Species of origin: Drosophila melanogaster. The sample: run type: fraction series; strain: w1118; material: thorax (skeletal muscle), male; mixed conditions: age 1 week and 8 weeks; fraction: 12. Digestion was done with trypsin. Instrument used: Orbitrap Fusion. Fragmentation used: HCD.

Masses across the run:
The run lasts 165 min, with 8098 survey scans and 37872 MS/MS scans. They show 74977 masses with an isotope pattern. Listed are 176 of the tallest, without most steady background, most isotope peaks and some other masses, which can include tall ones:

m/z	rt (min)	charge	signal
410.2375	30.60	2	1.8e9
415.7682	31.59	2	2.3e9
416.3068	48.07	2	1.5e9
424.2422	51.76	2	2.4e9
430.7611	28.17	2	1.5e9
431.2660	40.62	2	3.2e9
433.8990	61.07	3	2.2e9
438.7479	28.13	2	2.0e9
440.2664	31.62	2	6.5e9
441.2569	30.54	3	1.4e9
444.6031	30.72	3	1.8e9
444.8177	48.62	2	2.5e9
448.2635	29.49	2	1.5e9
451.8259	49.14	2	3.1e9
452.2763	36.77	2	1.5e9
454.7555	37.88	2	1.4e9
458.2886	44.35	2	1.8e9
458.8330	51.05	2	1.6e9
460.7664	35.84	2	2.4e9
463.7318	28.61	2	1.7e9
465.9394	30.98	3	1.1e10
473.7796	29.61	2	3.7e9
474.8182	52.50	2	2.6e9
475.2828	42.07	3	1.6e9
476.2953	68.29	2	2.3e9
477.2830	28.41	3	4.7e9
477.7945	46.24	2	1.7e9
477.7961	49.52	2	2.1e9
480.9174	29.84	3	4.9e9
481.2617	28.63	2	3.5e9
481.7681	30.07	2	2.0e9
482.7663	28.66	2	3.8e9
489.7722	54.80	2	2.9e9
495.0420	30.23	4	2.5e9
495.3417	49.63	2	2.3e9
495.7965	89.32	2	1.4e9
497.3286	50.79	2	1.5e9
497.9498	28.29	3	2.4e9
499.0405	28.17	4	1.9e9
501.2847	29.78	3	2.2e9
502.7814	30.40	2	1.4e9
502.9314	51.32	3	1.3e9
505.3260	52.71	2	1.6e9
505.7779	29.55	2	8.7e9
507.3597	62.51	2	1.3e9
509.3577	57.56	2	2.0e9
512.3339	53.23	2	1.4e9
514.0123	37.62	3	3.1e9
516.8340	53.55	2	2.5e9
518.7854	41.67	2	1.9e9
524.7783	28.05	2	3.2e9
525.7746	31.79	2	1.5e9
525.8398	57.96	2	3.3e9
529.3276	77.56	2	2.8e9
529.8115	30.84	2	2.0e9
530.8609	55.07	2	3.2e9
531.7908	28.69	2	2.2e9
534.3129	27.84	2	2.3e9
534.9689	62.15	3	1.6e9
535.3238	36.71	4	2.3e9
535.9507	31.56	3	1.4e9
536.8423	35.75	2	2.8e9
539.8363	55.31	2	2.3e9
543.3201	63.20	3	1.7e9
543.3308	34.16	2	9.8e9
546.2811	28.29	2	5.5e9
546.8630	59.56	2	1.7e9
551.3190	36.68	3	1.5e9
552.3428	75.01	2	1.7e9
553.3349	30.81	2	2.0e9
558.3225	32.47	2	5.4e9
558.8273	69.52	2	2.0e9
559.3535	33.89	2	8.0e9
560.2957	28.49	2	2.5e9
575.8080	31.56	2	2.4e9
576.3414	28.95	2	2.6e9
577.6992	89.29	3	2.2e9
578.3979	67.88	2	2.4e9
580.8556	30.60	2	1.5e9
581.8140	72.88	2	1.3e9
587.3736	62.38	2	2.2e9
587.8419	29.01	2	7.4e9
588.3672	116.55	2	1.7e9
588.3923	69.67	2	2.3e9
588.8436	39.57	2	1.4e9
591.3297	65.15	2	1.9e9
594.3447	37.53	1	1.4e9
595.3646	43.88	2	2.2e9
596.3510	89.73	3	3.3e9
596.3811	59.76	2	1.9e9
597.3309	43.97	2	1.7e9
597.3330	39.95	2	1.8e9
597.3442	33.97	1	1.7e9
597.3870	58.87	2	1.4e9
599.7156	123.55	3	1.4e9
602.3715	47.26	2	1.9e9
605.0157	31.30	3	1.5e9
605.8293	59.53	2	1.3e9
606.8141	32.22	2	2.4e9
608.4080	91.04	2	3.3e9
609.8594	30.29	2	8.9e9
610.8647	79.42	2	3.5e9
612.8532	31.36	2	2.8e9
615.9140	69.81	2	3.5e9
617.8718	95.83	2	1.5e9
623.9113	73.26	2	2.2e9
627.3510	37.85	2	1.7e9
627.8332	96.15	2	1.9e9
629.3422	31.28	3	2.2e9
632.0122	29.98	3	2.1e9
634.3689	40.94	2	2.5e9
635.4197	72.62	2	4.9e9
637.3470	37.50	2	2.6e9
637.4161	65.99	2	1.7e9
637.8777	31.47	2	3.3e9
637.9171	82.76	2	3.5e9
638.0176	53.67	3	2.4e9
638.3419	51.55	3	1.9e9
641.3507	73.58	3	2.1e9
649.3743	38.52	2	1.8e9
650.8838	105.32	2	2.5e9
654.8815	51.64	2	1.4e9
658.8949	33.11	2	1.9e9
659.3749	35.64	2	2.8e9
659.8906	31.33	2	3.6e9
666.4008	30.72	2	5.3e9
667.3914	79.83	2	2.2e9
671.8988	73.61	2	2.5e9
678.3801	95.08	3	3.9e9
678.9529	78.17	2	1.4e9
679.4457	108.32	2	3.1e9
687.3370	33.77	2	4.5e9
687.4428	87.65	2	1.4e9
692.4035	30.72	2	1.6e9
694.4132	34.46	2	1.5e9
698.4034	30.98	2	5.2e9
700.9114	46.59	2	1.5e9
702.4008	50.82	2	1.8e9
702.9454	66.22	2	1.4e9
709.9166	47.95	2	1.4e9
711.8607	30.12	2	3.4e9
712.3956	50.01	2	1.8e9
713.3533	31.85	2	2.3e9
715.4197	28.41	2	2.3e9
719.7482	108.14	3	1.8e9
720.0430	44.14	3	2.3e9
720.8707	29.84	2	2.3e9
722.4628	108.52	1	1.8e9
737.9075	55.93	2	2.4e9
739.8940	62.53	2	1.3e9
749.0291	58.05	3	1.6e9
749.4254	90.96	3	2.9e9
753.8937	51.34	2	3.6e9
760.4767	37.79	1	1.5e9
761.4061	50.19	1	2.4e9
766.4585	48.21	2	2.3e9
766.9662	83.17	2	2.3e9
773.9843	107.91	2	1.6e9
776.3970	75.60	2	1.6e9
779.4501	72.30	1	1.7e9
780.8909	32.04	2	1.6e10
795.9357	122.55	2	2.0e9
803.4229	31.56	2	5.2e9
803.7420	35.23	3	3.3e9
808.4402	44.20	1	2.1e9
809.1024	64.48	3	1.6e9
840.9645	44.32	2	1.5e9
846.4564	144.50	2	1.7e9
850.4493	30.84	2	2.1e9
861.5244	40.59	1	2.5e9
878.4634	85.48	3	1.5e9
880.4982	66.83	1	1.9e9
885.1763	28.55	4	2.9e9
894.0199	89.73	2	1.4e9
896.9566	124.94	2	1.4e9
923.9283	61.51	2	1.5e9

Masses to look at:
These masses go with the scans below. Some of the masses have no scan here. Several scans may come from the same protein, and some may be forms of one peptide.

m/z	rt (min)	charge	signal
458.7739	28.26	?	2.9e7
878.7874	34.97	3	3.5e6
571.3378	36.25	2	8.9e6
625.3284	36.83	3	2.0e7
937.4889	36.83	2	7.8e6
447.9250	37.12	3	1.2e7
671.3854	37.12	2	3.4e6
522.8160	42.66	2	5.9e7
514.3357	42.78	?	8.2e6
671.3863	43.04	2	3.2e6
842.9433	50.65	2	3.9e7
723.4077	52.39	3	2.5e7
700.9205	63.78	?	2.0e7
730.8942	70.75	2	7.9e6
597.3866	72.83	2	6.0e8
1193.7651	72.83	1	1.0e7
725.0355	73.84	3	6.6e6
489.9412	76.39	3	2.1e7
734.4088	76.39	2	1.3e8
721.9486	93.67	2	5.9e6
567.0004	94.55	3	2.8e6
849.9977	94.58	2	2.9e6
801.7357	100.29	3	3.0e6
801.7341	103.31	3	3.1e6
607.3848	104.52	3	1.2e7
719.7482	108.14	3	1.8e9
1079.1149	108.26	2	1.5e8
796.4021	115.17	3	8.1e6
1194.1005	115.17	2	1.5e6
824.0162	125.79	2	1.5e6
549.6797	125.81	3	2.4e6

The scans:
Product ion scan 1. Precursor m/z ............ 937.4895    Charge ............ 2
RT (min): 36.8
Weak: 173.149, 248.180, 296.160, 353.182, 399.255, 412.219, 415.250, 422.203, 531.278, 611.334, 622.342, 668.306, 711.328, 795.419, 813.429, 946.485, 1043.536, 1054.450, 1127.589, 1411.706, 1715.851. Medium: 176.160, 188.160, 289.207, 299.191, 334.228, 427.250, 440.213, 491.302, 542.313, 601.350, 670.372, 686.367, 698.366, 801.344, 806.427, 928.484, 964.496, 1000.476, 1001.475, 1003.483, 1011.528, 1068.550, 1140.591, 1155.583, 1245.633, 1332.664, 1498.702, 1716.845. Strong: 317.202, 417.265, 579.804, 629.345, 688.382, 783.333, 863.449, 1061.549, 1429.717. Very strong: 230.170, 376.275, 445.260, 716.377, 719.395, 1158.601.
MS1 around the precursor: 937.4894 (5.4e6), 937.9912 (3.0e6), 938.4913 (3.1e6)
Identified fragments: 230.17 = whole tag, 289.21 = a1+, 296.16 = int. PPT, 317.20 = b1+, 353.18 = int. PPTG, 376.28 = y1+, 417.27 = a2+, 427.25 = b2-H2O+, 440.21 = int. PPTGS, 445.26 = b2+, 491.30 = y2+, 531.28 = y8++, 542.31 = b3+, 579.80 = y9++, 601.35 = a4+, 611.33 = b4-H2O+, 622.34 = y3+, 629.35 = b4+, 688.38 = a5+, 698.37 = b5-H2O+, 716.38 = b5+, 719.40 = y4+, 795.42 = b6-H2O+, 806.43 = y5+, 813.43 = b6+, 863.45 = y6+, 928.48 = p-H2O++, 946.49 = y7-H2O+, 964.50 = y7+, 1011.53 = b8+, 1043.54 = y8-H2O+, 1061.55 = y8+, 1068.55 = b9+, 1127.59 = a10+, 1140.59 = y9-H2O+, 1155.58 = b10+, 1158.60 = y9+, 1245.63 = y10+, 1332.66 = y11+, 1411.71 = y12-H2O+, 1429.72 = y12+, 1498.70 = b13+
Possible peptides:
1. [TMT6plex]-SQPSSPPTGSPMDK[TMT6plex] (0.99)

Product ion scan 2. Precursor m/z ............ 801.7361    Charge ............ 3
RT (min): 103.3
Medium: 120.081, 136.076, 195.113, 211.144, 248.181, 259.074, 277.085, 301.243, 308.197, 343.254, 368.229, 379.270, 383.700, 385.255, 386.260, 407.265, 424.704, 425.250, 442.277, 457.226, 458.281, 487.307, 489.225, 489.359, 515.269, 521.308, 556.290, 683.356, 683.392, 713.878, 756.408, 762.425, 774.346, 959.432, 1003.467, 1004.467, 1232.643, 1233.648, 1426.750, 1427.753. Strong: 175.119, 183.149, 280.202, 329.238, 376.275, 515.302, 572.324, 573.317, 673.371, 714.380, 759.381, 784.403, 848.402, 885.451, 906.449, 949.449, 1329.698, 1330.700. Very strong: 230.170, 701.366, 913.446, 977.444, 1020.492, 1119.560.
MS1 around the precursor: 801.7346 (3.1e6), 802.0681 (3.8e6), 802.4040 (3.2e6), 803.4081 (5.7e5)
Identified fragments: 120.08 = Imm-F, 175.12 = y1+, 183.15 = int. PI-CO, 195.11 = int. PP, 211.14 = int. PI, 230.17 = whole tag, 259.07 = int. EM[Oxidation]-H2O, 277.09 = int. EM[Oxidation], 301.24 = a1+, 308.20 = int. PPI, 329.24 = b1+, 368.23 = y3-NH3+, 385.26 = y3+, 386.26 = b2+, 407.27 = int. PPIV, 425.25 = y4-NH3+, 442.28 = y4+, 487.31 = a3+, 515.30 = b3+, 521.31 = int. PPIVN, 556.29 = y5-NH3+, 572.32 = b4+, 573.32 = y5+, 673.37 = a5+, 683.36 = b5-H2O+, 701.37 = b5+, 713.88 = y13++, 714.38 = y13++ M+1, 759.38 = y7+, 784.40 = b6-CH4SO+, 848.40 = b6+, 906.45 = y8+, 913.45 = b7-CH4SO+, 949.45 = a7+, 959.43 = b7-H2O+, 977.44 = b7+, 1003.47 = y9-NH3+, 1004.47 = y9-NH3+ M+1, 1020.49 = y9+, 1119.56 = y10+, 1232.64 = y11+, 1233.65 = y11+ M+1, 1329.70 = y12+, 1330.70 = y12+ M+1, 1426.75 = y13+, 1427.75 = y13+ M+1
Possible peptides:
1. [TMT6plex]-VGEGEM[Oxidation]EPPIVNFGEMGPIR (0.99)

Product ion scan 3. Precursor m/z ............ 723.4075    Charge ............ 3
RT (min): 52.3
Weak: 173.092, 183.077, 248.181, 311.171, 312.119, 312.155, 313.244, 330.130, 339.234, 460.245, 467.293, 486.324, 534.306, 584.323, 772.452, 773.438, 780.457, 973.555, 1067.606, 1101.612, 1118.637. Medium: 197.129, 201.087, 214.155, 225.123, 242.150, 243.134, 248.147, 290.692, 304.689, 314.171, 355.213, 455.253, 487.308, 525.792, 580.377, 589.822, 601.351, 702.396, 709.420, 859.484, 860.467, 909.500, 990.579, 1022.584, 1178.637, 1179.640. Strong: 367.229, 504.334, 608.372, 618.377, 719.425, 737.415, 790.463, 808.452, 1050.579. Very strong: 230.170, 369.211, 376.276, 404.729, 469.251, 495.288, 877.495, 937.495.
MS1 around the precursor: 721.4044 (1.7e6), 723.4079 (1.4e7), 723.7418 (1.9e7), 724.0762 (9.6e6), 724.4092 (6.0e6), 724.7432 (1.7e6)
Identified fragments: 173.09 = int. AT, 183.08 = int. EA-H2O, 201.09 = int. EA, 214.16 = int. QI-CO, 225.12 = int. IE-H2O, 230.17 = whole tag, 242.15 = int. QI, 243.13 = int. IE, 248.15 = b2++, 304.69 = b3++, 312.12 = int. EAE-H2O, 314.17 = int. IEA, 330.13 = int. EAE, 339.23 = a1+, 367.23 = b1+, 369.21 = b4++, 376.28 = y1+, 404.73 = b5++, 460.25 = b6-H2O++, 467.29 = a2+, 469.25 = b6++, 486.32 = y2-H2O+, 487.31 = y2-NH3+, 495.29 = b2+, 504.33 = y2+, 525.79 = b7++, 580.38 = a3+, 589.82 = b8++, 601.35 = y3-NH3+, 608.37 = b3+, 618.38 = y3+, 702.40 = y4-NH3+, 709.42 = a4+, 719.43 = y4+, 737.42 = b4+, 772.45 = y5-H2O+, 773.44 = y5-NH3+, 780.46 = a5+, 790.46 = y5+, 808.45 = b5+, 859.48 = y6-H2O+, 860.47 = y6-NH3+, 877.50 = y6+, 909.50 = a6+, 937.50 = b6+, 973.56 = y7-NH3+, 990.58 = y7+, 1022.58 = a7+, 1050.58 = b7+, 1101.61 = y8-NH3+, 1118.64 = y8+, 1178.64 = b8+, 1179.64 = b8+ M+1
Possible peptides:
1. [TMT6plex]-HQIEAELQISATNQK[TMT6plex] (0.99)

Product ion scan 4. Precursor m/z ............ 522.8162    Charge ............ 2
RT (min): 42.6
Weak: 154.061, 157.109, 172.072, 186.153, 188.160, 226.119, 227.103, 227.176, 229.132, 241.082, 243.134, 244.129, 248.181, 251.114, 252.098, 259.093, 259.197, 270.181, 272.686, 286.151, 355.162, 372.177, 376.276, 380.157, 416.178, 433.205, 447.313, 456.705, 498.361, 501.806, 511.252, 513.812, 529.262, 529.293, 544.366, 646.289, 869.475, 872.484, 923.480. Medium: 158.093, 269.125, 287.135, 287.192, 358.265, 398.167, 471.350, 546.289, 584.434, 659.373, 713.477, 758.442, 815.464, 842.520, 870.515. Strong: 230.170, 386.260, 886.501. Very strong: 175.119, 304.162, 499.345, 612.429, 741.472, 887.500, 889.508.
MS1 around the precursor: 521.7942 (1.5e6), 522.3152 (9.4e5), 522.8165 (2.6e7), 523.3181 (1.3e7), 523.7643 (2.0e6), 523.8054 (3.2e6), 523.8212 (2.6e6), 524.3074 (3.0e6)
Identified fragments: 157.11 = y1-H2O+, 158.09 = y1-NH3+, 175.12 = y1+, 227.18 = int. IL, 230.17 = whole tag, 241.08 = int. EE-H2O, 243.13 = int. LE, 259.09 = int. EE, 259.20 = a1+, 286.15 = y2-H2O+, 287.14 = y2-NH3+, 287.19 = b1+, 304.16 = y2+, 358.27 = a2+, 372.18 = int. LEE, 386.26 = b2+, 416.18 = y3-NH3+, 433.21 = y3+, 471.35 = a3+, 499.35 = b3+, 513.81 = p-H2O++, 529.26 = y4-NH3+, 546.29 = y4+, 584.43 = a4+, 612.43 = b4+, 659.37 = y5+, 713.48 = a5+, 741.47 = b5+, 758.44 = y6+, 842.52 = a6+, 870.52 = b6+
Possible peptides:
1. [TMT6plex]-GVILEER (0.99)

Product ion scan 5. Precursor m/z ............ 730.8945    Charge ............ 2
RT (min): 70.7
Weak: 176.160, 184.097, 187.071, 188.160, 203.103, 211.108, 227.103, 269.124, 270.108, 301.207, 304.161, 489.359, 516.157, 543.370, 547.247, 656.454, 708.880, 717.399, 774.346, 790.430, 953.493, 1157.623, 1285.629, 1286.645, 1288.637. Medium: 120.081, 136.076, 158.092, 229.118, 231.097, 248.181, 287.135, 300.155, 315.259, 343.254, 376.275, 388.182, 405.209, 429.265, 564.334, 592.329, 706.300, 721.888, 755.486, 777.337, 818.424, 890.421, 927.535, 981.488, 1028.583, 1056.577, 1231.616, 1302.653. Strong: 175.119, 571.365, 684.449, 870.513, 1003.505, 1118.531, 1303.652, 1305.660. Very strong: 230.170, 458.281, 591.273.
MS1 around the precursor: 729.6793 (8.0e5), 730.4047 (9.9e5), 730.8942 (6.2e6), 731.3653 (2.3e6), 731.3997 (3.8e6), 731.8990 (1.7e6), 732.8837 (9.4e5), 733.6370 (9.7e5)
Identified fragments: 158.09 = y1-NH3+, 175.12 = y1+, 187.07 = int. AD, 203.10 = int. ET-CO, 229.12 = int. DL, 230.17 = whole tag, 231.10 = int. ET, 287.14 = y2-NH3+, 300.16 = int. LAD, 304.16 = y2+, 315.26 = a1+, 343.25 = b1+, 388.18 = y3-NH3+, 405.21 = y3+, 458.28 = b2+, 543.37 = a3+, 571.37 = b3+, 591.27 = y5+, 656.45 = a4+, 684.45 = b4+, 706.30 = y6+, 721.89 = p-H2O++, 755.49 = b5+, 777.34 = y7+, 870.51 = b6+, 890.42 = y8+, 927.54 = b7+, 1003.51 = y9+, 1028.58 = a8+, 1056.58 = b8+, 1118.53 = y10+, 1157.62 = b9+
Possible peptides:
1. [TMT6plex]-IDLLADGETER (0.99)

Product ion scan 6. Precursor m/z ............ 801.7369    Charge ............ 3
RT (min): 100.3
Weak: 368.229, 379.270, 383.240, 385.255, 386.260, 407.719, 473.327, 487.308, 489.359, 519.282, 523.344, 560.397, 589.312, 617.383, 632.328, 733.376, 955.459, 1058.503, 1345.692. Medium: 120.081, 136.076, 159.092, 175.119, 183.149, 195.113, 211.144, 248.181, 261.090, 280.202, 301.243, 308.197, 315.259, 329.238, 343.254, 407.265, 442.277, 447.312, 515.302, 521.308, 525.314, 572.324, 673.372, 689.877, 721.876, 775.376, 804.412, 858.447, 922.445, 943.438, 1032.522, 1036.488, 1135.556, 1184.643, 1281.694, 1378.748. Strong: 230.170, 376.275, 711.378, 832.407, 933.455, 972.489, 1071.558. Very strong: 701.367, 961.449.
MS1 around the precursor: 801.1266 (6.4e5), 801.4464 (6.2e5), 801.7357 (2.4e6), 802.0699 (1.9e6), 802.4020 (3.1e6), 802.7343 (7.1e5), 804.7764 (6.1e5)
Same precursor as scan 2, but 3 min earlier. A modification may sit on another residue here, which would move the fragments between the two sites. Shared peaks include scan 2's b1+, b2+, b3+, b4+, b5+, y1+, y3+ and y4+.
Identified fragments: 120.08 = Imm-F, 175.12 = y1+, 183.15 = int. PI-CO, 195.11 = int. PP, 211.14 = int. PI, 230.17 = whole tag, 261.09 = int. EM, 301.24 = a1+, 308.20 = int. PPI, 329.24 = b1+, 368.23 = y3-NH3+, 385.26 = y3+, 386.26 = b2+, 407.27 = int. PPIV, 442.28 = y4+, 487.31 = a3+, 515.30 = b3+, 521.31 = int. PPIVN, 525.31 = y5-CH4SO+, 572.32 = b4+, 589.31 = y5+, 673.37 = a5+, 689.88 = y13-CH4SO++, 701.37 = b5+, 711.38 = y7-CH4SO+, 721.88 = y13++, 775.38 = y7+, 804.41 = a6+, 832.41 = b6+, 858.45 = y8-CH4SO+, 922.45 = y8+, 933.46 = a7+, 943.44 = b7-H2O+, 961.45 = b7+, 972.49 = y9-CH4SO+, 1036.49 = y9+, 1058.50 = b8+, 1071.56 = y10-CH4SO+, 1135.56 = y10+, 1184.64 = y11-CH4SO+, 1281.69 = y12-CH4SO+, 1345.69 = y12+, 1378.75 = y13-CH4SO+
Possible peptides:
1. [TMT6plex]-VGEGEMEPPIVNFGEM[Oxidation]GPIR (0.99)

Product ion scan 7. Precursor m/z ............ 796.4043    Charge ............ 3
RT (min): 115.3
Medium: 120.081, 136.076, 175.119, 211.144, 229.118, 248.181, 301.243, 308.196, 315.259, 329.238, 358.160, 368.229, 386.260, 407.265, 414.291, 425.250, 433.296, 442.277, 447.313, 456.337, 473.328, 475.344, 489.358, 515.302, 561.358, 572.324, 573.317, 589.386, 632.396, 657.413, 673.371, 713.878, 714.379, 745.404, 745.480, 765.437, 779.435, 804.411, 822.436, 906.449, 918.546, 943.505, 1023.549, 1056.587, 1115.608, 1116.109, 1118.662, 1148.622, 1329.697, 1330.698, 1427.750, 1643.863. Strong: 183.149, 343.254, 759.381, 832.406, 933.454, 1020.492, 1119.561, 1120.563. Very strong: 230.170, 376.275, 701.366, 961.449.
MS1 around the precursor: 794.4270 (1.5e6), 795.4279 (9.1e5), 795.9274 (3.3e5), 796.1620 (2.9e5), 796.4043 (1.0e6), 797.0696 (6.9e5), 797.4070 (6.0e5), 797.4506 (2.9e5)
Against scan 2, the neutral mass is about 16.00 Da lighter. The peaks in common include that scan's y4+, y5+, y7+, y8+, y9+, y10+, y12+ and y13++. Shifted by that mass: that scan's b6+ to 832.41, b7+ to 961.45.
Identified fragments: 120.08 = Imm-F, 175.12 = y1+, 230.17 = whole tag, 301.24 = a1+, 308.20 = int. PPI, 329.24 = b1+, 368.23 = y3-NH3+, 386.26 = b2+, 407.27 = int. PPIV, 425.25 = y4-NH3+, 442.28 = y4+, 515.30 = b3+, 572.32 = b4+, 573.32 = y5+, 673.37 = a5+, 701.37 = b5+, 713.88 = y13++, 714.38 = y13++ M+1, 759.38 = y7+, 804.41 = a6+, 832.41 = b6+, 906.45 = y8+, 933.45 = a7+, 961.45 = b7+, 1020.49 = y9+, 1119.56 = y10+, 1120.56 = y10+ M+1, 1329.70 = y12+, 1330.70 = y12+ M+1
Possible peptides:
1. [TMT6plex]-VGEGEMEPPIVNFGEMGPIR (0.99)

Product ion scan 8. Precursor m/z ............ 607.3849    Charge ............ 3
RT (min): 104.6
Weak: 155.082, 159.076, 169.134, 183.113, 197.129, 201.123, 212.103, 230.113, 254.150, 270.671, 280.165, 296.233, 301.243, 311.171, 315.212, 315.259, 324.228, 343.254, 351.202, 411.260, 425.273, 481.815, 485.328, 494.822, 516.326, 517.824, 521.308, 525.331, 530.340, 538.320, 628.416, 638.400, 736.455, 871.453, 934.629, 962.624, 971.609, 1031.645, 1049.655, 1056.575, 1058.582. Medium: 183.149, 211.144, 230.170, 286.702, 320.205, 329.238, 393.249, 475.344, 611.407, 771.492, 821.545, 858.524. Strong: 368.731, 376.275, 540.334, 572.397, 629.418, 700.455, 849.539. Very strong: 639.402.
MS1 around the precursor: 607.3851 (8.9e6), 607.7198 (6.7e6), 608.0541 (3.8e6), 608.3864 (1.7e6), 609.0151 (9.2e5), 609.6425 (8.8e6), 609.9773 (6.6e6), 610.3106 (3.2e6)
Identified fragments: 155.08 = int. GP, 159.08 = int. SA, 169.13 = int. VP-CO, 183.11 = int. IS-H2O, 183.15 = int. PL-CO, 197.13 = int. VP, 201.12 = int. IS, 211.14 = int. PL, 212.10 = int. PN, 230.11 = int. SAA, 230.17 = whole tag, 254.15 = int. GPV, 286.70 = y3++, 301.24 = a1+, 311.17 = int. PNV, 315.21 = y4++, 324.23 = int. PLI, 329.24 = b1+, 376.28 = y1+, 411.26 = int. PLIS, 475.34 = y2+, 521.31 = int. PNVPL, 540.33 = b3+, 572.40 = y3+, 611.41 = y4-H2O+, 629.42 = y4+, 639.40 = b4+, 700.46 = y5+, 736.46 = b5+, 771.49 = y6+, 821.55 = a6+, 849.54 = b6+, 858.52 = y7+, 934.63 = a7+, 962.62 = b7+, 971.61 = y8+, 1031.65 = b8-H2O+, 1049.66 = b8+
Possible peptides:
1. [TMT6plex]-VPNVPLISAAGPVK[TMT6plex] (0.99)

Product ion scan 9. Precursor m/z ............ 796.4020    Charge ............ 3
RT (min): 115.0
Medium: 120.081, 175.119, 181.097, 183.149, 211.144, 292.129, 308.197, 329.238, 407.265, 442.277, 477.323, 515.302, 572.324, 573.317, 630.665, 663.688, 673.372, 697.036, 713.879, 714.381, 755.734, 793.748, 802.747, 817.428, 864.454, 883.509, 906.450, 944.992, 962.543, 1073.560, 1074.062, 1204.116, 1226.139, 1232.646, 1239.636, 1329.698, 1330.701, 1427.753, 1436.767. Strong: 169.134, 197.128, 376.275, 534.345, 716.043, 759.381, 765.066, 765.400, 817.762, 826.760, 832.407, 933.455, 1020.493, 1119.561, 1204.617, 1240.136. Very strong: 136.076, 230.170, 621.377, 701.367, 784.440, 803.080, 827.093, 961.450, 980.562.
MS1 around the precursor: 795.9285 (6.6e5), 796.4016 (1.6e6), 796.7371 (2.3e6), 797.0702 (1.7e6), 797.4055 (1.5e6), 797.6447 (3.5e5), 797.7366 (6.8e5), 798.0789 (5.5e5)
Same precursor as scan 7 and at about the same time. Shared peaks include scan 7's y4+, y5+, y7+, y8+, y9+, y10+, y12+ and y13++.
Identified fragments: 120.08 = Imm-F, 175.12 = y1+, 230.17 = whole tag, 308.20 = int. PPI, 329.24 = b1+, 407.27 = int. PPIV, 442.28 = y4+, 515.30 = b3+, 572.32 = b4+, 573.32 = y5+, 673.37 = a5+, 701.37 = b5+, 713.88 = y13++, 714.38 = y13++ M+1, 759.38 = y7+, 832.41 = b6+, 906.45 = y8+, 933.46 = a7+, 961.45 = b7+, 1020.49 = y9+, 1119.56 = y10+, 1232.65 = y11+, 1329.70 = y12+, 1330.70 = y12+ M+1
Possible peptides:
1. [TMT6plex]-VGEGEMEPPIVNFGEMGPIR (0.99)

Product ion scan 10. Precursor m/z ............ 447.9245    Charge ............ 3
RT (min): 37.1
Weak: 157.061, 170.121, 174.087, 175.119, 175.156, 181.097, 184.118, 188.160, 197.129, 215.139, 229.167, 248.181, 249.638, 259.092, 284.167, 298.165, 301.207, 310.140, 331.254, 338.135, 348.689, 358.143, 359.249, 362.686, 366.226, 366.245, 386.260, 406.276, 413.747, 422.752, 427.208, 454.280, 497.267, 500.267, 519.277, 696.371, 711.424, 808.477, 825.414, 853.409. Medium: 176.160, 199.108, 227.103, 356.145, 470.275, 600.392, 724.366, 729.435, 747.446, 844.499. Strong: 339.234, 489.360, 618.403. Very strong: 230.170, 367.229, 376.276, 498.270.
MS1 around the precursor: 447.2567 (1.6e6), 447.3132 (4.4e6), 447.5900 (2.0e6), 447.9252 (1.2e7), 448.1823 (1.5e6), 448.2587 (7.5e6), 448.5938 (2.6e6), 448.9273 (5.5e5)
Identified fragments: 230.17 = whole tag, 359.25 = y1-NH3+, 376.28 = y1+, 489.36 = y2+, 600.39 = y3-H2O+, 618.40 = y3+, 724.37 = b4+, 729.44 = y4-H2O+, 747.45 = y4+, 825.41 = a5+, 853.41 = b5+
Possible peptides:
1. [TMT6plex]-TTYEEIK[TMT6plex] (0.90)

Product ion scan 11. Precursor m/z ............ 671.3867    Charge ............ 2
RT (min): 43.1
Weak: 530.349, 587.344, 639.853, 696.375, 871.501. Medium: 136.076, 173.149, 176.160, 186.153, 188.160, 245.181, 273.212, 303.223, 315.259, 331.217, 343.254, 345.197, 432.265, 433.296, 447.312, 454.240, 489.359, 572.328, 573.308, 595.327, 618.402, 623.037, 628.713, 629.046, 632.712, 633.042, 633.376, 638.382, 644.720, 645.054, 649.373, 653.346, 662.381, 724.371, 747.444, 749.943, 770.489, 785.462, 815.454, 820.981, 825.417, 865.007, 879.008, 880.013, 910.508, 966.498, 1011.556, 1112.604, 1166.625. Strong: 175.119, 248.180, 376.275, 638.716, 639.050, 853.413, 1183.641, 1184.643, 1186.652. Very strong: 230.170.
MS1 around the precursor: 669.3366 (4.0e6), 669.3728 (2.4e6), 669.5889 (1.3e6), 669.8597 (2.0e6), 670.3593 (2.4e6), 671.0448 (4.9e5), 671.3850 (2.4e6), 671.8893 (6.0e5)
The same neutral mass as scan 10, at another charge, but 6 min later. Recurring here: scan 10's b4+, b5+, y1+, y2+, y3+ and y4+.
Identified fragments: 136.08 = Imm-Y, 230.17 = whole tag, 303.22 = a1+, 331.22 = b1+, 376.28 = y1+, 432.27 = b2+, 489.36 = y2+, 595.33 = b3+, 618.40 = y3+, 662.38 = p-H2O++, 696.38 = a4+, 724.37 = b4+, 747.44 = y4+, 825.42 = a5+, 853.41 = b5+, 910.51 = y5+, 966.50 = b6+, 1011.56 = y6+
Possible peptides:
1. [TMT6plex]-TTYEEIK[TMT6plex] (0.99)

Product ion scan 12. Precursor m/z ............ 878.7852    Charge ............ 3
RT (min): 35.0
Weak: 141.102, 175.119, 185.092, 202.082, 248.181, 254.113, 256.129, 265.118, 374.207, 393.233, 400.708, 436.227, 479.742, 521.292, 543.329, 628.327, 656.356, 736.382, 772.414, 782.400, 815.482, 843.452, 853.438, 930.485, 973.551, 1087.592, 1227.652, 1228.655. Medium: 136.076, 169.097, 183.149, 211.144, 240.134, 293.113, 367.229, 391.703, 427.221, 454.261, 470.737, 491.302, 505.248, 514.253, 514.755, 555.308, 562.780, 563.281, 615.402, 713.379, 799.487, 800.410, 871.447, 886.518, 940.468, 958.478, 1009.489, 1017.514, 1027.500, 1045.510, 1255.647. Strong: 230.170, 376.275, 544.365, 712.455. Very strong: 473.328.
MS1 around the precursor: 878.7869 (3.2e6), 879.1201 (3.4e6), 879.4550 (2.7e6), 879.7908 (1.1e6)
Identified fragments: 136.08 = Imm-Y, 141.10 = int. PA-CO, 169.10 = int. PA, 183.15 = int. PL-CO, 185.09 = int. SP, 202.08 = int. NS, 211.14 = int. PL, 230.17 = whole tag, 240.13 = int. PAA, 256.13 = int. SPA, 265.12 = int. YE-CO, 293.11 = int. YE, 367.23 = b1+, 374.21 = int. PLY, 376.28 = y1+, 391.70 = b6-H2O++, 400.71 = b6++, 427.22 = b7-H2O++, 436.23 = b7++, 454.26 = b2+, 470.74 = b8-H2O++, 473.33 = y2+, 479.74 = b8++, 514.25 = b9-H2O++, 514.76 = b9-H2O++ M+1, 544.37 = y3+, 555.31 = b3+, 562.78 = b10-H2O++, 563.28 = b10-H2O++ M+1, 615.40 = y4+, 628.33 = b11++, 656.36 = b4+, 712.46 = y5+, 713.38 = b5+, 772.41 = a6+, 782.40 = b6-H2O+, 799.49 = y6+, 800.41 = b6+, 843.45 = a7+, 853.44 = b7-H2O+, 871.45 = b7+, 886.52 = y7+, 930.49 = a8+, 940.47 = b8-H2O+, 958.48 = b8+, 973.55 = y8+, 1017.51 = a9+, 1027.50 = b9-H2O+, 1045.51 = b9+, 1087.59 = y9+, 1227.65 = a11+, 1228.66 = a11+ M+1, 1255.65 = b11+
Possible peptides:
1. [TMT6plex]-HSTTGSASSPLYENSSSPAAPK[TMT6plex] (0.99)

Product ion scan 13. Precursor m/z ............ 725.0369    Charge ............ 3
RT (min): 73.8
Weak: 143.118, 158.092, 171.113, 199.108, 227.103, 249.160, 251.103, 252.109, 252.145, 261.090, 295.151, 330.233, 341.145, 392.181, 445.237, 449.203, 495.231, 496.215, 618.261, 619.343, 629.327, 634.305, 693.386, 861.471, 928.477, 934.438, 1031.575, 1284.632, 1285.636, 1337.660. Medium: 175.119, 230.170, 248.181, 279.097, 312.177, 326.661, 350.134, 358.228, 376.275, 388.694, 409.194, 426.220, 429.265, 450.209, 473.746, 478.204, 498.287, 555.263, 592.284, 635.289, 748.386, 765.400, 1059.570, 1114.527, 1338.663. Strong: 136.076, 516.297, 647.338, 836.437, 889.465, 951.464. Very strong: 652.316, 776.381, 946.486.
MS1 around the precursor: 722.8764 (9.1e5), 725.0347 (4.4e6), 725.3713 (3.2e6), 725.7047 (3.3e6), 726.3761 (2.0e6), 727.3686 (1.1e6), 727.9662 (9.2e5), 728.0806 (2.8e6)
Identified fragments: 136.08 = Imm-Y, 143.12 = int. LG-CO, 158.09 = y1-NH3+, 171.11 = int. LG, 175.12 = y1+, 199.11 = int. PE-CO, 227.10 = int. PE, 230.17 = whole tag, 251.10 = int. YD-CO, 252.11 = int. NH, 261.09 = int. ME, 279.10 = int. YD, 295.15 = y2-NH3+, 312.18 = y2+, 326.66 = y5++, 330.23 = a1+, 341.15 = int. PEN, 350.13 = int. YDA, 358.23 = b1+, 392.18 = int. LYD, 409.19 = y3-NH3+, 426.22 = y3+, 429.27 = b2+, 449.20 = int. GLYD, 478.20 = int. PENH, 498.29 = b3-H2O+, 516.30 = b3+, 555.26 = y4+, 619.34 = a4+, 629.33 = b4-H2O+, 634.31 = y5-H2O+, 635.29 = y5-NH3+, 647.34 = b4+, 652.32 = y5+, 748.39 = a5+, 765.40 = y6+, 776.38 = b5+, 836.44 = y7+, 861.47 = a6+, 889.47 = b6+, 928.48 = b7-H2O+, 934.44 = y8-NH3+, 946.49 = b7+, 951.46 = y8+, 1031.58 = a8+, 1059.57 = b8+, 1114.53 = y9+, 1284.63 = y11+, 1285.64 = y11+ M+1, 1337.66 = b10+, 1338.66 = b10+ M+1
Possible peptides:
1. [TMT6plex]-QASMELGLYDAIPENHR (0.99)

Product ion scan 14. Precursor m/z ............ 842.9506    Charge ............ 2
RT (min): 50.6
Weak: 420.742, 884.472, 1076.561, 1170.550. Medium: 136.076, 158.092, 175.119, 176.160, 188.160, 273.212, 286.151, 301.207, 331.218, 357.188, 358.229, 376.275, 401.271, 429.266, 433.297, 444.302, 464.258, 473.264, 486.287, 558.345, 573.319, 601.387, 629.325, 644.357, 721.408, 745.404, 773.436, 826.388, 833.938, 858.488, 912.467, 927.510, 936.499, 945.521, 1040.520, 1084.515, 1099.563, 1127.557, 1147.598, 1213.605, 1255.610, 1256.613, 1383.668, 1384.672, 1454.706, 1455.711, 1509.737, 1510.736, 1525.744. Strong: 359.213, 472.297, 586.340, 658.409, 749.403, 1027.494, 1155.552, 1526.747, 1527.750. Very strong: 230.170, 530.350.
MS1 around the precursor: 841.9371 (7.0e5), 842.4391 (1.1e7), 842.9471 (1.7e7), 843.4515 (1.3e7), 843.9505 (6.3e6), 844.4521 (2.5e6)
Identified fragments: 136.08 = Imm-Y, 230.17 = whole tag, 331.22 = a1+, 359.21 = b1+, 376.28 = y1+, 433.30 = y2+, 444.30 = a2+, 472.30 = b2+, 530.35 = y3+, 558.35 = a3+, 586.34 = b3+, 601.39 = y4+, 658.41 = y5+, 721.41 = a4+, 749.40 = b4+, 773.44 = y6+, 833.94 = p-H2O++, 884.47 = a5+, 912.47 = b5+, 936.50 = y7+, 1027.49 = b6+, 1084.52 = b7+, 1099.56 = y8+, 1127.56 = a8+, 1155.55 = b8+, 1213.61 = y9+
Possible peptides:
1. [TMT6plex]-ELNYYDGAPGK[TMT6plex] (0.99)
Probable second peptide in the scan: [TMT6plex]-AGAGSATLSMAYAGAR (2+), giving 175.12 = y1+, 358.23 = b2+, 429.27 = b3+, 486.29 = b4+, 573.32 = b5+, 644.36 = b6+, 745.40 = b7+, 826.39 = y8+, 858.49 = b8+, 945.52 = b9+, 1040.52 = y10+, 1076.56 = b10+, 1147.60 = b11+, 1255.61 = y13+, 1383.67 = y15+

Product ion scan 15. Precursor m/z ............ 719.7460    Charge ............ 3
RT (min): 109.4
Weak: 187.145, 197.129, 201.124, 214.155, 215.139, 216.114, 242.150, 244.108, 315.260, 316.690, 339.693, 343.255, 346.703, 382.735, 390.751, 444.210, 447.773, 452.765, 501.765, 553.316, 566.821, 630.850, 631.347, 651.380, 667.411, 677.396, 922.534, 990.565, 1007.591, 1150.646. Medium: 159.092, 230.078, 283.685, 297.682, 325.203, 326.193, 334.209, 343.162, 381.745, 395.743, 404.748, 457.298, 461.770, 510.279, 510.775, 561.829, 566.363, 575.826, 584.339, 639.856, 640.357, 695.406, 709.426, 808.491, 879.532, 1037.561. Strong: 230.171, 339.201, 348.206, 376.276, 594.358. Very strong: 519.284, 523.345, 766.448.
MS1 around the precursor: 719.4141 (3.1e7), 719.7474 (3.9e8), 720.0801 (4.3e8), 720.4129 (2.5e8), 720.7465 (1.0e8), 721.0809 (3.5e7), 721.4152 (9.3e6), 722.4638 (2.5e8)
Identified fragments: 159.09 = Imm-W, 187.15 = int. TL-CO, 197.13 = int. TL-H2O, 214.16 = int. LQ-CO, 215.14 = int. TL, 216.11 = int. GW-CO, 230.08 = int. ND, 230.17 = whole tag, 242.15 = int. LQ, 244.11 = int. GW, 297.68 = b3++, 315.26 = a1+, 339.20 = b4-H2O++, 339.69 = b4-NH3++, 343.16 = int. LND, 343.26 = b1+, 346.70 = y3-NH3++, 348.21 = b4++, 376.28 = y1+, 395.74 = b5-H2O++, 404.75 = b5++, 444.21 = int. TLND, 452.77 = b6-H2O++, 457.30 = b2+, 461.77 = b6++, 510.28 = b7-H2O++, 510.78 = b7-NH3++, 519.28 = b7++, 523.35 = y2+, 566.36 = a3+, 566.82 = b8-H2O++, 575.83 = b8++, 594.36 = b3+, 630.85 = b9-H2O++, 631.35 = b9-NH3++, 639.86 = b9++, 640.36 = b9++ M+1, 667.41 = a4+, 677.40 = b4-H2O+, 695.41 = b4+, 709.43 = y3+, 766.45 = y4+, 808.49 = b5+, 879.53 = y5+, 922.53 = b6+, 990.57 = y6-NH3+, 1007.59 = y6+, 1037.56 = b7+, 1150.65 = b8+
Possible peptides:
1. [TMT6plex]-LNHTLNDLQIGWFK[TMT6plex] (0.99)

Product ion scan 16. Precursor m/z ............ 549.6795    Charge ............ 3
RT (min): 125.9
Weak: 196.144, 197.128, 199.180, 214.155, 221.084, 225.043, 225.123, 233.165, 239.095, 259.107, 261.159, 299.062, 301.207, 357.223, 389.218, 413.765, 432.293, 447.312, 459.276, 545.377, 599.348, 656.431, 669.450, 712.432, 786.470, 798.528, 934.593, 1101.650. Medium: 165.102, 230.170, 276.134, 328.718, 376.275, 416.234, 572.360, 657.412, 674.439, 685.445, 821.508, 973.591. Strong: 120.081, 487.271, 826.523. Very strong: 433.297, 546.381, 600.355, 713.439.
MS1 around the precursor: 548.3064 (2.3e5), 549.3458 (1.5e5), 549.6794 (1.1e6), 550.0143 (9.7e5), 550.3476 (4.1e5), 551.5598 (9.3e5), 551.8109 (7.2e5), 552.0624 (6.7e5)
Identified fragments: 120.08 = Imm-F, 230.17 = whole tag, 233.17 = int. IF-CO, 261.16 = int. IF, 276.13 = int. FQ, 301.21 = b1+, 376.28 = y1+, 389.22 = int. IFQ, 416.23 = b2+, 433.30 = y2+, 459.28 = a3+, 487.27 = b3+, 546.38 = y3+, 572.36 = a4+, 600.36 = b4+, 656.43 = y4-H2O+, 657.41 = y4-NH3+, 674.44 = y4+, 685.45 = a5+, 713.44 = b5+, 798.53 = a6+, 821.51 = y5+, 826.52 = b6+, 934.59 = y6+, 973.59 = b7+, 1101.65 = b8+
Possible peptides:
1. [TMT6plex]-ADAIIIFQLGK[TMT6plex] (0.99)

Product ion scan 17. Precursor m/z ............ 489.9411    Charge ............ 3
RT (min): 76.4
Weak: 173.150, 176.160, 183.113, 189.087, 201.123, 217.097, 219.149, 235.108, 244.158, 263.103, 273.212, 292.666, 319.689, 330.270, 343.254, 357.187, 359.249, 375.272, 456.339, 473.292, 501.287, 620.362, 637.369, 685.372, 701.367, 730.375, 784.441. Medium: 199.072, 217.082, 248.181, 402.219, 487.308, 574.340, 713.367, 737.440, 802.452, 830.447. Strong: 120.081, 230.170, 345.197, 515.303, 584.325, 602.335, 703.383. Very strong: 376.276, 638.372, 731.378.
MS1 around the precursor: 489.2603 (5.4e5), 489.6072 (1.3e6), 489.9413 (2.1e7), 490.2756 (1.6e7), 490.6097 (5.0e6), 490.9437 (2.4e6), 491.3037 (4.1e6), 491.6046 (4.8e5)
Identified fragments: 120.08 = Imm-F, 183.11 = int. IS-H2O, 189.09 = int. SE-CO, 199.07 = int. SE-H2O, 201.12 = int. IS, 217.08 = int. SE, 230.17 = whole tag, 235.11 = int. FD-CO, 263.10 = int. FD, 319.69 = y3++, 345.20 = b1+, 359.25 = y1-NH3+, 376.28 = y1+, 402.22 = b2+, 473.29 = y2-H2O+, 487.31 = a3+, 515.30 = b3+, 574.34 = a4+, 584.33 = b4-H2O+, 602.34 = b4+, 620.36 = y3-H2O+, 638.37 = y3+, 703.38 = a5+, 713.37 = b5-H2O+, 731.38 = b5+, 737.44 = y4+, 802.45 = a6+, 830.45 = b6+
Possible peptides:
1. [TMT6plex]-DGISEVFDK[TMT6plex] (0.99)

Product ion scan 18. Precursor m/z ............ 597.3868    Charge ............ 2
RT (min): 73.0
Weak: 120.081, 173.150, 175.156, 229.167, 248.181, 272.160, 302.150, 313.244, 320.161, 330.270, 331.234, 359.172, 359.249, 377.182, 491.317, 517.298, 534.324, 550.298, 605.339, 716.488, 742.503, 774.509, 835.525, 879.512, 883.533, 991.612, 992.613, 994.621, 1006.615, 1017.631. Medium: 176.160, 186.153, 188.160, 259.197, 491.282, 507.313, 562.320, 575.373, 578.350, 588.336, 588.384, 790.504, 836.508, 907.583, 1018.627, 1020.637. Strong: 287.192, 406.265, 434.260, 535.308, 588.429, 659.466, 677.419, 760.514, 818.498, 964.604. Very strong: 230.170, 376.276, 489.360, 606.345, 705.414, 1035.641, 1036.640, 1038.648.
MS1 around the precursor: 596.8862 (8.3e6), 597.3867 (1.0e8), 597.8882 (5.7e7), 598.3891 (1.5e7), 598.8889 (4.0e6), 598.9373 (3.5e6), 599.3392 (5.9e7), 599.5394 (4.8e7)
Identified fragments: 120.08 = Imm-F, 230.17 = whole tag, 259.20 = a1+, 272.16 = int. TAV, 287.19 = b1+, 302.15 = int. FTA-H2O, 320.16 = int. FTA, 359.25 = y1-NH3+, 376.28 = y1+, 406.27 = a2+, 434.26 = b2+, 489.36 = y2+, 507.31 = a3+, 517.30 = b3-H2O+, 535.31 = b3+, 578.35 = a4+, 588.34 = b4-H2O+, 588.38 = p-H2O++, 588.43 = y3+, 606.35 = b4+, 659.47 = y4+, 677.42 = a5+, 705.41 = b5+, 742.50 = y5-H2O+, 760.51 = y5+, 790.50 = a6+, 818.50 = b6+, 907.58 = y6+
Possible peptides:
1. [TMT6plex]-GFTAVLK[TMT6plex] (0.99)

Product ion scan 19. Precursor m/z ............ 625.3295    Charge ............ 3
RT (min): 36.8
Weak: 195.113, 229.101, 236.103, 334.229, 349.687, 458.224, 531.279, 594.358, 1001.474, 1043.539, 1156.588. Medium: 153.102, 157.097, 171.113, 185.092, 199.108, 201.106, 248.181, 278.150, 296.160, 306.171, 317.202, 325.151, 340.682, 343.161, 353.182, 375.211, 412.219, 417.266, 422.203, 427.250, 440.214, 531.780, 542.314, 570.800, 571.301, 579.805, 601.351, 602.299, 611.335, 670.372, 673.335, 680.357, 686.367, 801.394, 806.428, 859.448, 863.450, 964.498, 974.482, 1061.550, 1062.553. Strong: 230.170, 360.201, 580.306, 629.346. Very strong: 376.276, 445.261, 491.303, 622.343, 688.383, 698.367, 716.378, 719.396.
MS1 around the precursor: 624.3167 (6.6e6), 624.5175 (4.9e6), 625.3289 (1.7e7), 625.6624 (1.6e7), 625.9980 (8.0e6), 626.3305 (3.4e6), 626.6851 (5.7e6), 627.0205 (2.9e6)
The same neutral mass as scan 1, in a different charge state and at about the same time. Recurring here: that scan's y3+, y4+, y5+, y6+, y7+, y8+, y8++ and y9++.
Identified fragments: 157.10 = int. PS-CO, 171.11 = int. PT-CO, 185.09 = int. PS, 195.11 = int. PP, 199.11 = int. PT, 201.11 = int. PM-CO, 229.10 = int. PM, 230.17 = whole tag, 278.15 = int. PPT-H2O, 296.16 = int. PPT, 317.20 = b1+, 343.16 = int. PTGS, 353.18 = int. PPTG, 360.20 = y4++, 376.28 = y1+, 417.27 = a2+, 427.25 = b2-H2O+, 440.21 = int. PPTGS, 445.26 = b2+, 491.30 = y2+, 531.28 = y8++, 531.78 = y8++ M+1, 542.31 = b3+, 570.80 = y9-H2O++, 571.30 = y9-H2O++ M+1, 579.81 = y9++, 580.31 = y9++ M+1, 601.35 = a4+, 611.34 = b4-H2O+, 622.34 = y3+, 629.35 = b4+, 688.38 = a5+, 698.37 = b5-H2O+, 716.38 = b5+, 719.40 = y4+, 806.43 = y5+, 863.45 = y6+, 964.50 = y7+, 1043.54 = y8-H2O+, 1061.55 = y8+, 1062.55 = y8+ M+1
Possible peptides:
1. [TMT6plex]-SQPSSPPTGSPMDK[TMT6plex] (0.99)

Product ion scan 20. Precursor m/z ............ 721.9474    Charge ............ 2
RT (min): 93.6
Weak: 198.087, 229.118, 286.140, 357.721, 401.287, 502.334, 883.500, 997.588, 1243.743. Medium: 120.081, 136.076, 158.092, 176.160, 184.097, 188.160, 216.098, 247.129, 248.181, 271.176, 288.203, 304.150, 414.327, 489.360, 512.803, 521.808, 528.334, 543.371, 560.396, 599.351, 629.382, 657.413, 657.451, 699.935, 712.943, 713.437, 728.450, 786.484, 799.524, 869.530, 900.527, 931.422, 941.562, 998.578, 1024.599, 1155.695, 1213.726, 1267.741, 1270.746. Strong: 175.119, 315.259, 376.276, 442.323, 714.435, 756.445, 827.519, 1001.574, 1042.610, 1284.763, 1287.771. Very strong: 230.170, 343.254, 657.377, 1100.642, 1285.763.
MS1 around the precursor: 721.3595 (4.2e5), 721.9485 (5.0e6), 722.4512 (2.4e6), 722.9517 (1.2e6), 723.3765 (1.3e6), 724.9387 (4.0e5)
Identified fragments: 158.09 = y1-NH3+, 175.12 = y1+, 198.09 = int. TN-H2O, 216.10 = int. TN, 230.17 = whole tag, 271.18 = y2-NH3+, 288.20 = y2+, 315.26 = a1+, 343.25 = b1+, 401.29 = y3+, 414.33 = a2+, 442.32 = b2+, 502.33 = y4+, 543.37 = b3+, 599.35 = y5-NH3+, 657.41 = b4+, 712.94 = p-H2O++, 713.44 = p-NH3++, 714.44 = b5+, 786.48 = y7+, 799.52 = a6+, 827.52 = b6+, 883.50 = y8-NH3+, 900.53 = y8+, 941.56 = b7+, 1001.57 = y9+, 1024.60 = b8-H2O+, 1042.61 = b8+, 1100.64 = y10+, 1155.70 = b9+
Possible peptides:
1. [TMT6plex]-LVTNGLNTILR (0.99)

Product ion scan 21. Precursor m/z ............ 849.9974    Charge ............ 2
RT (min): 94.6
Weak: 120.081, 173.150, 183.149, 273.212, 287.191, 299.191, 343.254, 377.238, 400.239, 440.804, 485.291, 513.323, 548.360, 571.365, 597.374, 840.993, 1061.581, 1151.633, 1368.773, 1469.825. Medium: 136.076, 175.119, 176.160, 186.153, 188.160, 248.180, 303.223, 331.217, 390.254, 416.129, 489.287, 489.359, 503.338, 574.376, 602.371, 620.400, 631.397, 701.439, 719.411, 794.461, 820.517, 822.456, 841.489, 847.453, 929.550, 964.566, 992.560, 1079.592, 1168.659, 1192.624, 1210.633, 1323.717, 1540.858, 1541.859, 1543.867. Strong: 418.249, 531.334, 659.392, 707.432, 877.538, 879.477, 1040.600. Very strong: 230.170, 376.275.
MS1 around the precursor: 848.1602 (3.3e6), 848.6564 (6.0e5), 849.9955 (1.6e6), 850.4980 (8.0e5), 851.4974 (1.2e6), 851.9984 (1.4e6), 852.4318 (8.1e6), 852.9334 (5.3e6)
Identified fragments: 136.08 = Imm-Y, 230.17 = whole tag, 303.22 = a1+, 331.22 = b1+, 376.28 = y1+, 390.25 = a2+, 400.24 = b2-H2O+, 418.25 = b2+, 489.36 = y2+, 503.34 = a3+, 513.32 = b3-H2O+, 531.33 = b3+, 620.40 = y3+, 631.40 = a4+, 659.39 = b4+, 707.43 = y4+, 794.46 = a5+, 820.52 = y5+, 822.46 = b5+, 840.99 = p-H2O++, 841.49 = p-NH3++, 877.54 = y6+, 879.48 = b6+, 964.57 = a7+, 992.56 = b7+, 1040.60 = y7+, 1061.58 = b8-H2O+, 1079.59 = b8+, 1151.63 = y8-NH3+, 1168.66 = y8+, 1192.62 = b9-H2O+, 1210.63 = b9+, 1323.72 = b10+, 1368.77 = y10+
Possible peptides:
1. [TMT6plex]-TSLQYGISMLK[TMT6plex] (0.99)

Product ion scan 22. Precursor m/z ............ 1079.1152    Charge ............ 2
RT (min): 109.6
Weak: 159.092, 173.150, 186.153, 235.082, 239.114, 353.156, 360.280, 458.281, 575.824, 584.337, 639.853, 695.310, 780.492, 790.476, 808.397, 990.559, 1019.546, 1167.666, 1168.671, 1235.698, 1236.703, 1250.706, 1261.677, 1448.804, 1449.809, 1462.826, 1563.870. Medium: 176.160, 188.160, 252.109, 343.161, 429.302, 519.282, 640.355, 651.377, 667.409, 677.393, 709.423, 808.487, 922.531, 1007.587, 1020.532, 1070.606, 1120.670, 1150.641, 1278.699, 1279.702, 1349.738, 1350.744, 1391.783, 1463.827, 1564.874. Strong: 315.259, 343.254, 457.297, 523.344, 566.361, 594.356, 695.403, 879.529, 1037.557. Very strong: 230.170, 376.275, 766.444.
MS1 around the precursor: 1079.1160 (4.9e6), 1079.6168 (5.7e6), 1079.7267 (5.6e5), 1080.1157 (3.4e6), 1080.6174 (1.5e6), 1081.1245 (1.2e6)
Same neutral mass as scan 15, in a different charge state and at about the same time. Recurring here: scan 15's b8++, b9++, y1+, y2+, y3+, y4+, y5+ and y6+.
Identified fragments: 159.09 = Imm-W, 230.17 = whole tag, 239.11 = int. HT, 252.11 = int. NH, 315.26 = a1+, 343.16 = int. LND, 343.25 = b1+, 353.16 = int. NHT, 376.28 = y1+, 429.30 = a2+, 457.30 = b2+, 519.28 = b7++, 523.34 = y2+, 566.36 = a3+, 575.82 = b8++, 594.36 = b3+, 639.85 = b9++, 640.36 = b9++ M+1, 667.41 = a4+, 677.39 = b4-H2O+, 695.40 = b4+, 709.42 = y3+, 766.44 = y4+, 780.49 = a5+, 790.48 = b5-H2O+, 808.49 = b5+, 879.53 = y5+, 922.53 = b6+, 990.56 = y6-NH3+, 1007.59 = y6+, 1019.55 = b7-H2O+, 1020.53 = b7-NH3+, 1037.56 = b7+, 1070.61 = p-NH3++, 1120.67 = y7+, 1150.64 = b8+, 1235.70 = y8+, 1236.70 = y8+ M+1, 1250.71 = a9+, 1261.68 = b9-NH3+, 1278.70 = b9+, 1279.70 = b9+ M+1, 1349.74 = y9+, 1350.74 = y9+ M+1, 1391.78 = b10+, 1448.80 = b11+, 1449.81 = b11+ M+1, 1462.83 = y10+, 1463.83 = y10+ M+1, 1563.87 = y11+, 1564.87 = y11+ M+1
Possible peptides:
1. [TMT6plex]-LNHTLNDLQIGWFK[TMT6plex] (0.99)

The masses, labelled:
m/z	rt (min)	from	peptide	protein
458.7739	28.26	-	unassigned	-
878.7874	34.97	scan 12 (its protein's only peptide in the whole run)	[TMT6plex]-HSTTGSASSPLYENSSSPAAPK[TMT6plex]	shot (rests on one peptide)
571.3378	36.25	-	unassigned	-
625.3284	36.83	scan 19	[TMT6plex]-SQPSSPPTGSPMDK[TMT6plex]	SrpRalpha
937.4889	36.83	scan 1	[TMT6plex]-SQPSSPPTGSPMDK[TMT6plex]	SrpRalpha
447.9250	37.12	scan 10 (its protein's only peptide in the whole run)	[TMT6plex]-TTYEEIK[TMT6plex]	tsr (rests on one peptide)
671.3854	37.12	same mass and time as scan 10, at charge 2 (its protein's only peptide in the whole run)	[TMT6plex]-TTYEEIK[TMT6plex]	tsr (rests on one peptide)
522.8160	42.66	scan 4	[TMT6plex]-GVILEER	SrpRalpha
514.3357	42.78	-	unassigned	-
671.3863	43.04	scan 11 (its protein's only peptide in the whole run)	[TMT6plex]-TTYEEIK[TMT6plex]	tsr (rests on one peptide)
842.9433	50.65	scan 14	[TMT6plex]-ELNYYDGAPGK[TMT6plex]	gag
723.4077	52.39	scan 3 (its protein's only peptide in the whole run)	[TMT6plex]-HQIEAELQISATNQK[TMT6plex]	RE23139p1 (Q9VEC8) (rests on one peptide)
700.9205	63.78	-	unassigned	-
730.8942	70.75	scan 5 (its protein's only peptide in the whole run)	[TMT6plex]-IDLLADGETER	EG:BACR37P7.8 (rests on one peptide)
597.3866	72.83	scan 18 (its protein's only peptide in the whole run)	[TMT6plex]-GFTAVLK[TMT6plex]	RpL28 (rests on one peptide)
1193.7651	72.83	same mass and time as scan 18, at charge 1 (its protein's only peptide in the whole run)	[TMT6plex]-GFTAVLK[TMT6plex]	RpL28 (rests on one peptide)
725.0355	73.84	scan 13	[TMT6plex]-QASMELGLYDAIPENHR	gag
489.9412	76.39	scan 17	[TMT6plex]-DGISEVFDK[TMT6plex]	mAcon1
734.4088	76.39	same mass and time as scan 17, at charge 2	[TMT6plex]-DGISEVFDK[TMT6plex]	mAcon1
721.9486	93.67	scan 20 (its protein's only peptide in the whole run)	[TMT6plex]-LVTNGLNTILR	CG15099 (rests on one peptide)
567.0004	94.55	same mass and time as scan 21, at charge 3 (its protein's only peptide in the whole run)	[TMT6plex]-TSLQYGISMLK[TMT6plex]	Liprin-alpha (rests on one peptide)
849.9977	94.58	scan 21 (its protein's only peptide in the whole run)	[TMT6plex]-TSLQYGISMLK[TMT6plex]	Liprin-alpha (rests on one peptide)
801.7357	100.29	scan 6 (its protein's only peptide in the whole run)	[TMT6plex]-VGEGEMEPPIVNFGEM[Oxidation]GPIR	Sec24CD (rests on one peptide)
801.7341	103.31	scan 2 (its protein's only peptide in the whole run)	[TMT6plex]-VGEGEM[Oxidation]EPPIVNFGEMGPIR	Sec24CD (rests on one peptide)
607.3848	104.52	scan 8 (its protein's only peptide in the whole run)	[TMT6plex]-VPNVPLISAAGPVK[TMT6plex]	bez (rests on one peptide)
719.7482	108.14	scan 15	[TMT6plex]-LNHTLNDLQIGWFK[TMT6plex]	mAcon1
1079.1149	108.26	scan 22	[TMT6plex]-LNHTLNDLQIGWFK[TMT6plex]	mAcon1
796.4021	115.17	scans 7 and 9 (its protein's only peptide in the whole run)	[TMT6plex]-VGEGEMEPPIVNFGEMGPIR	Sec24CD (rests on one peptide)
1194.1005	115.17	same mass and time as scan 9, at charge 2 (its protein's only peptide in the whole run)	[TMT6plex]-VGEGEMEPPIVNFGEMGPIR	Sec24CD (rests on one peptide)
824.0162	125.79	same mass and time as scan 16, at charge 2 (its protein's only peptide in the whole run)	[TMT6plex]-ADAIIIFQLGK[TMT6plex]	Nup358 (rests on one peptide)
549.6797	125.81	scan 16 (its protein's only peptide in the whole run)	[TMT6plex]-ADAIIIFQLGK[TMT6plex]	Nup358 (rests on one peptide)

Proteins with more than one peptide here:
- Scans 1, 4 and 19: 2 peptides of Signal recognition particle receptor subunit alpha homolog (SrpRalpha, Q9U5L1). These scans cover residues 35-41 and 170-183 of its 614 residues.
- Scans 13 and 14: 2 peptides of Gag protein (gag, O96739). These scans cover residues 27-37 and 187-203 of its 347 residues.
- Scans 15, 17 and 22: 2 peptides of Aconitate hydratase, mitochondrial (mAcon1, Q9VIE8). These scans cover residues 438-446 and 761-774 of its 787 residues.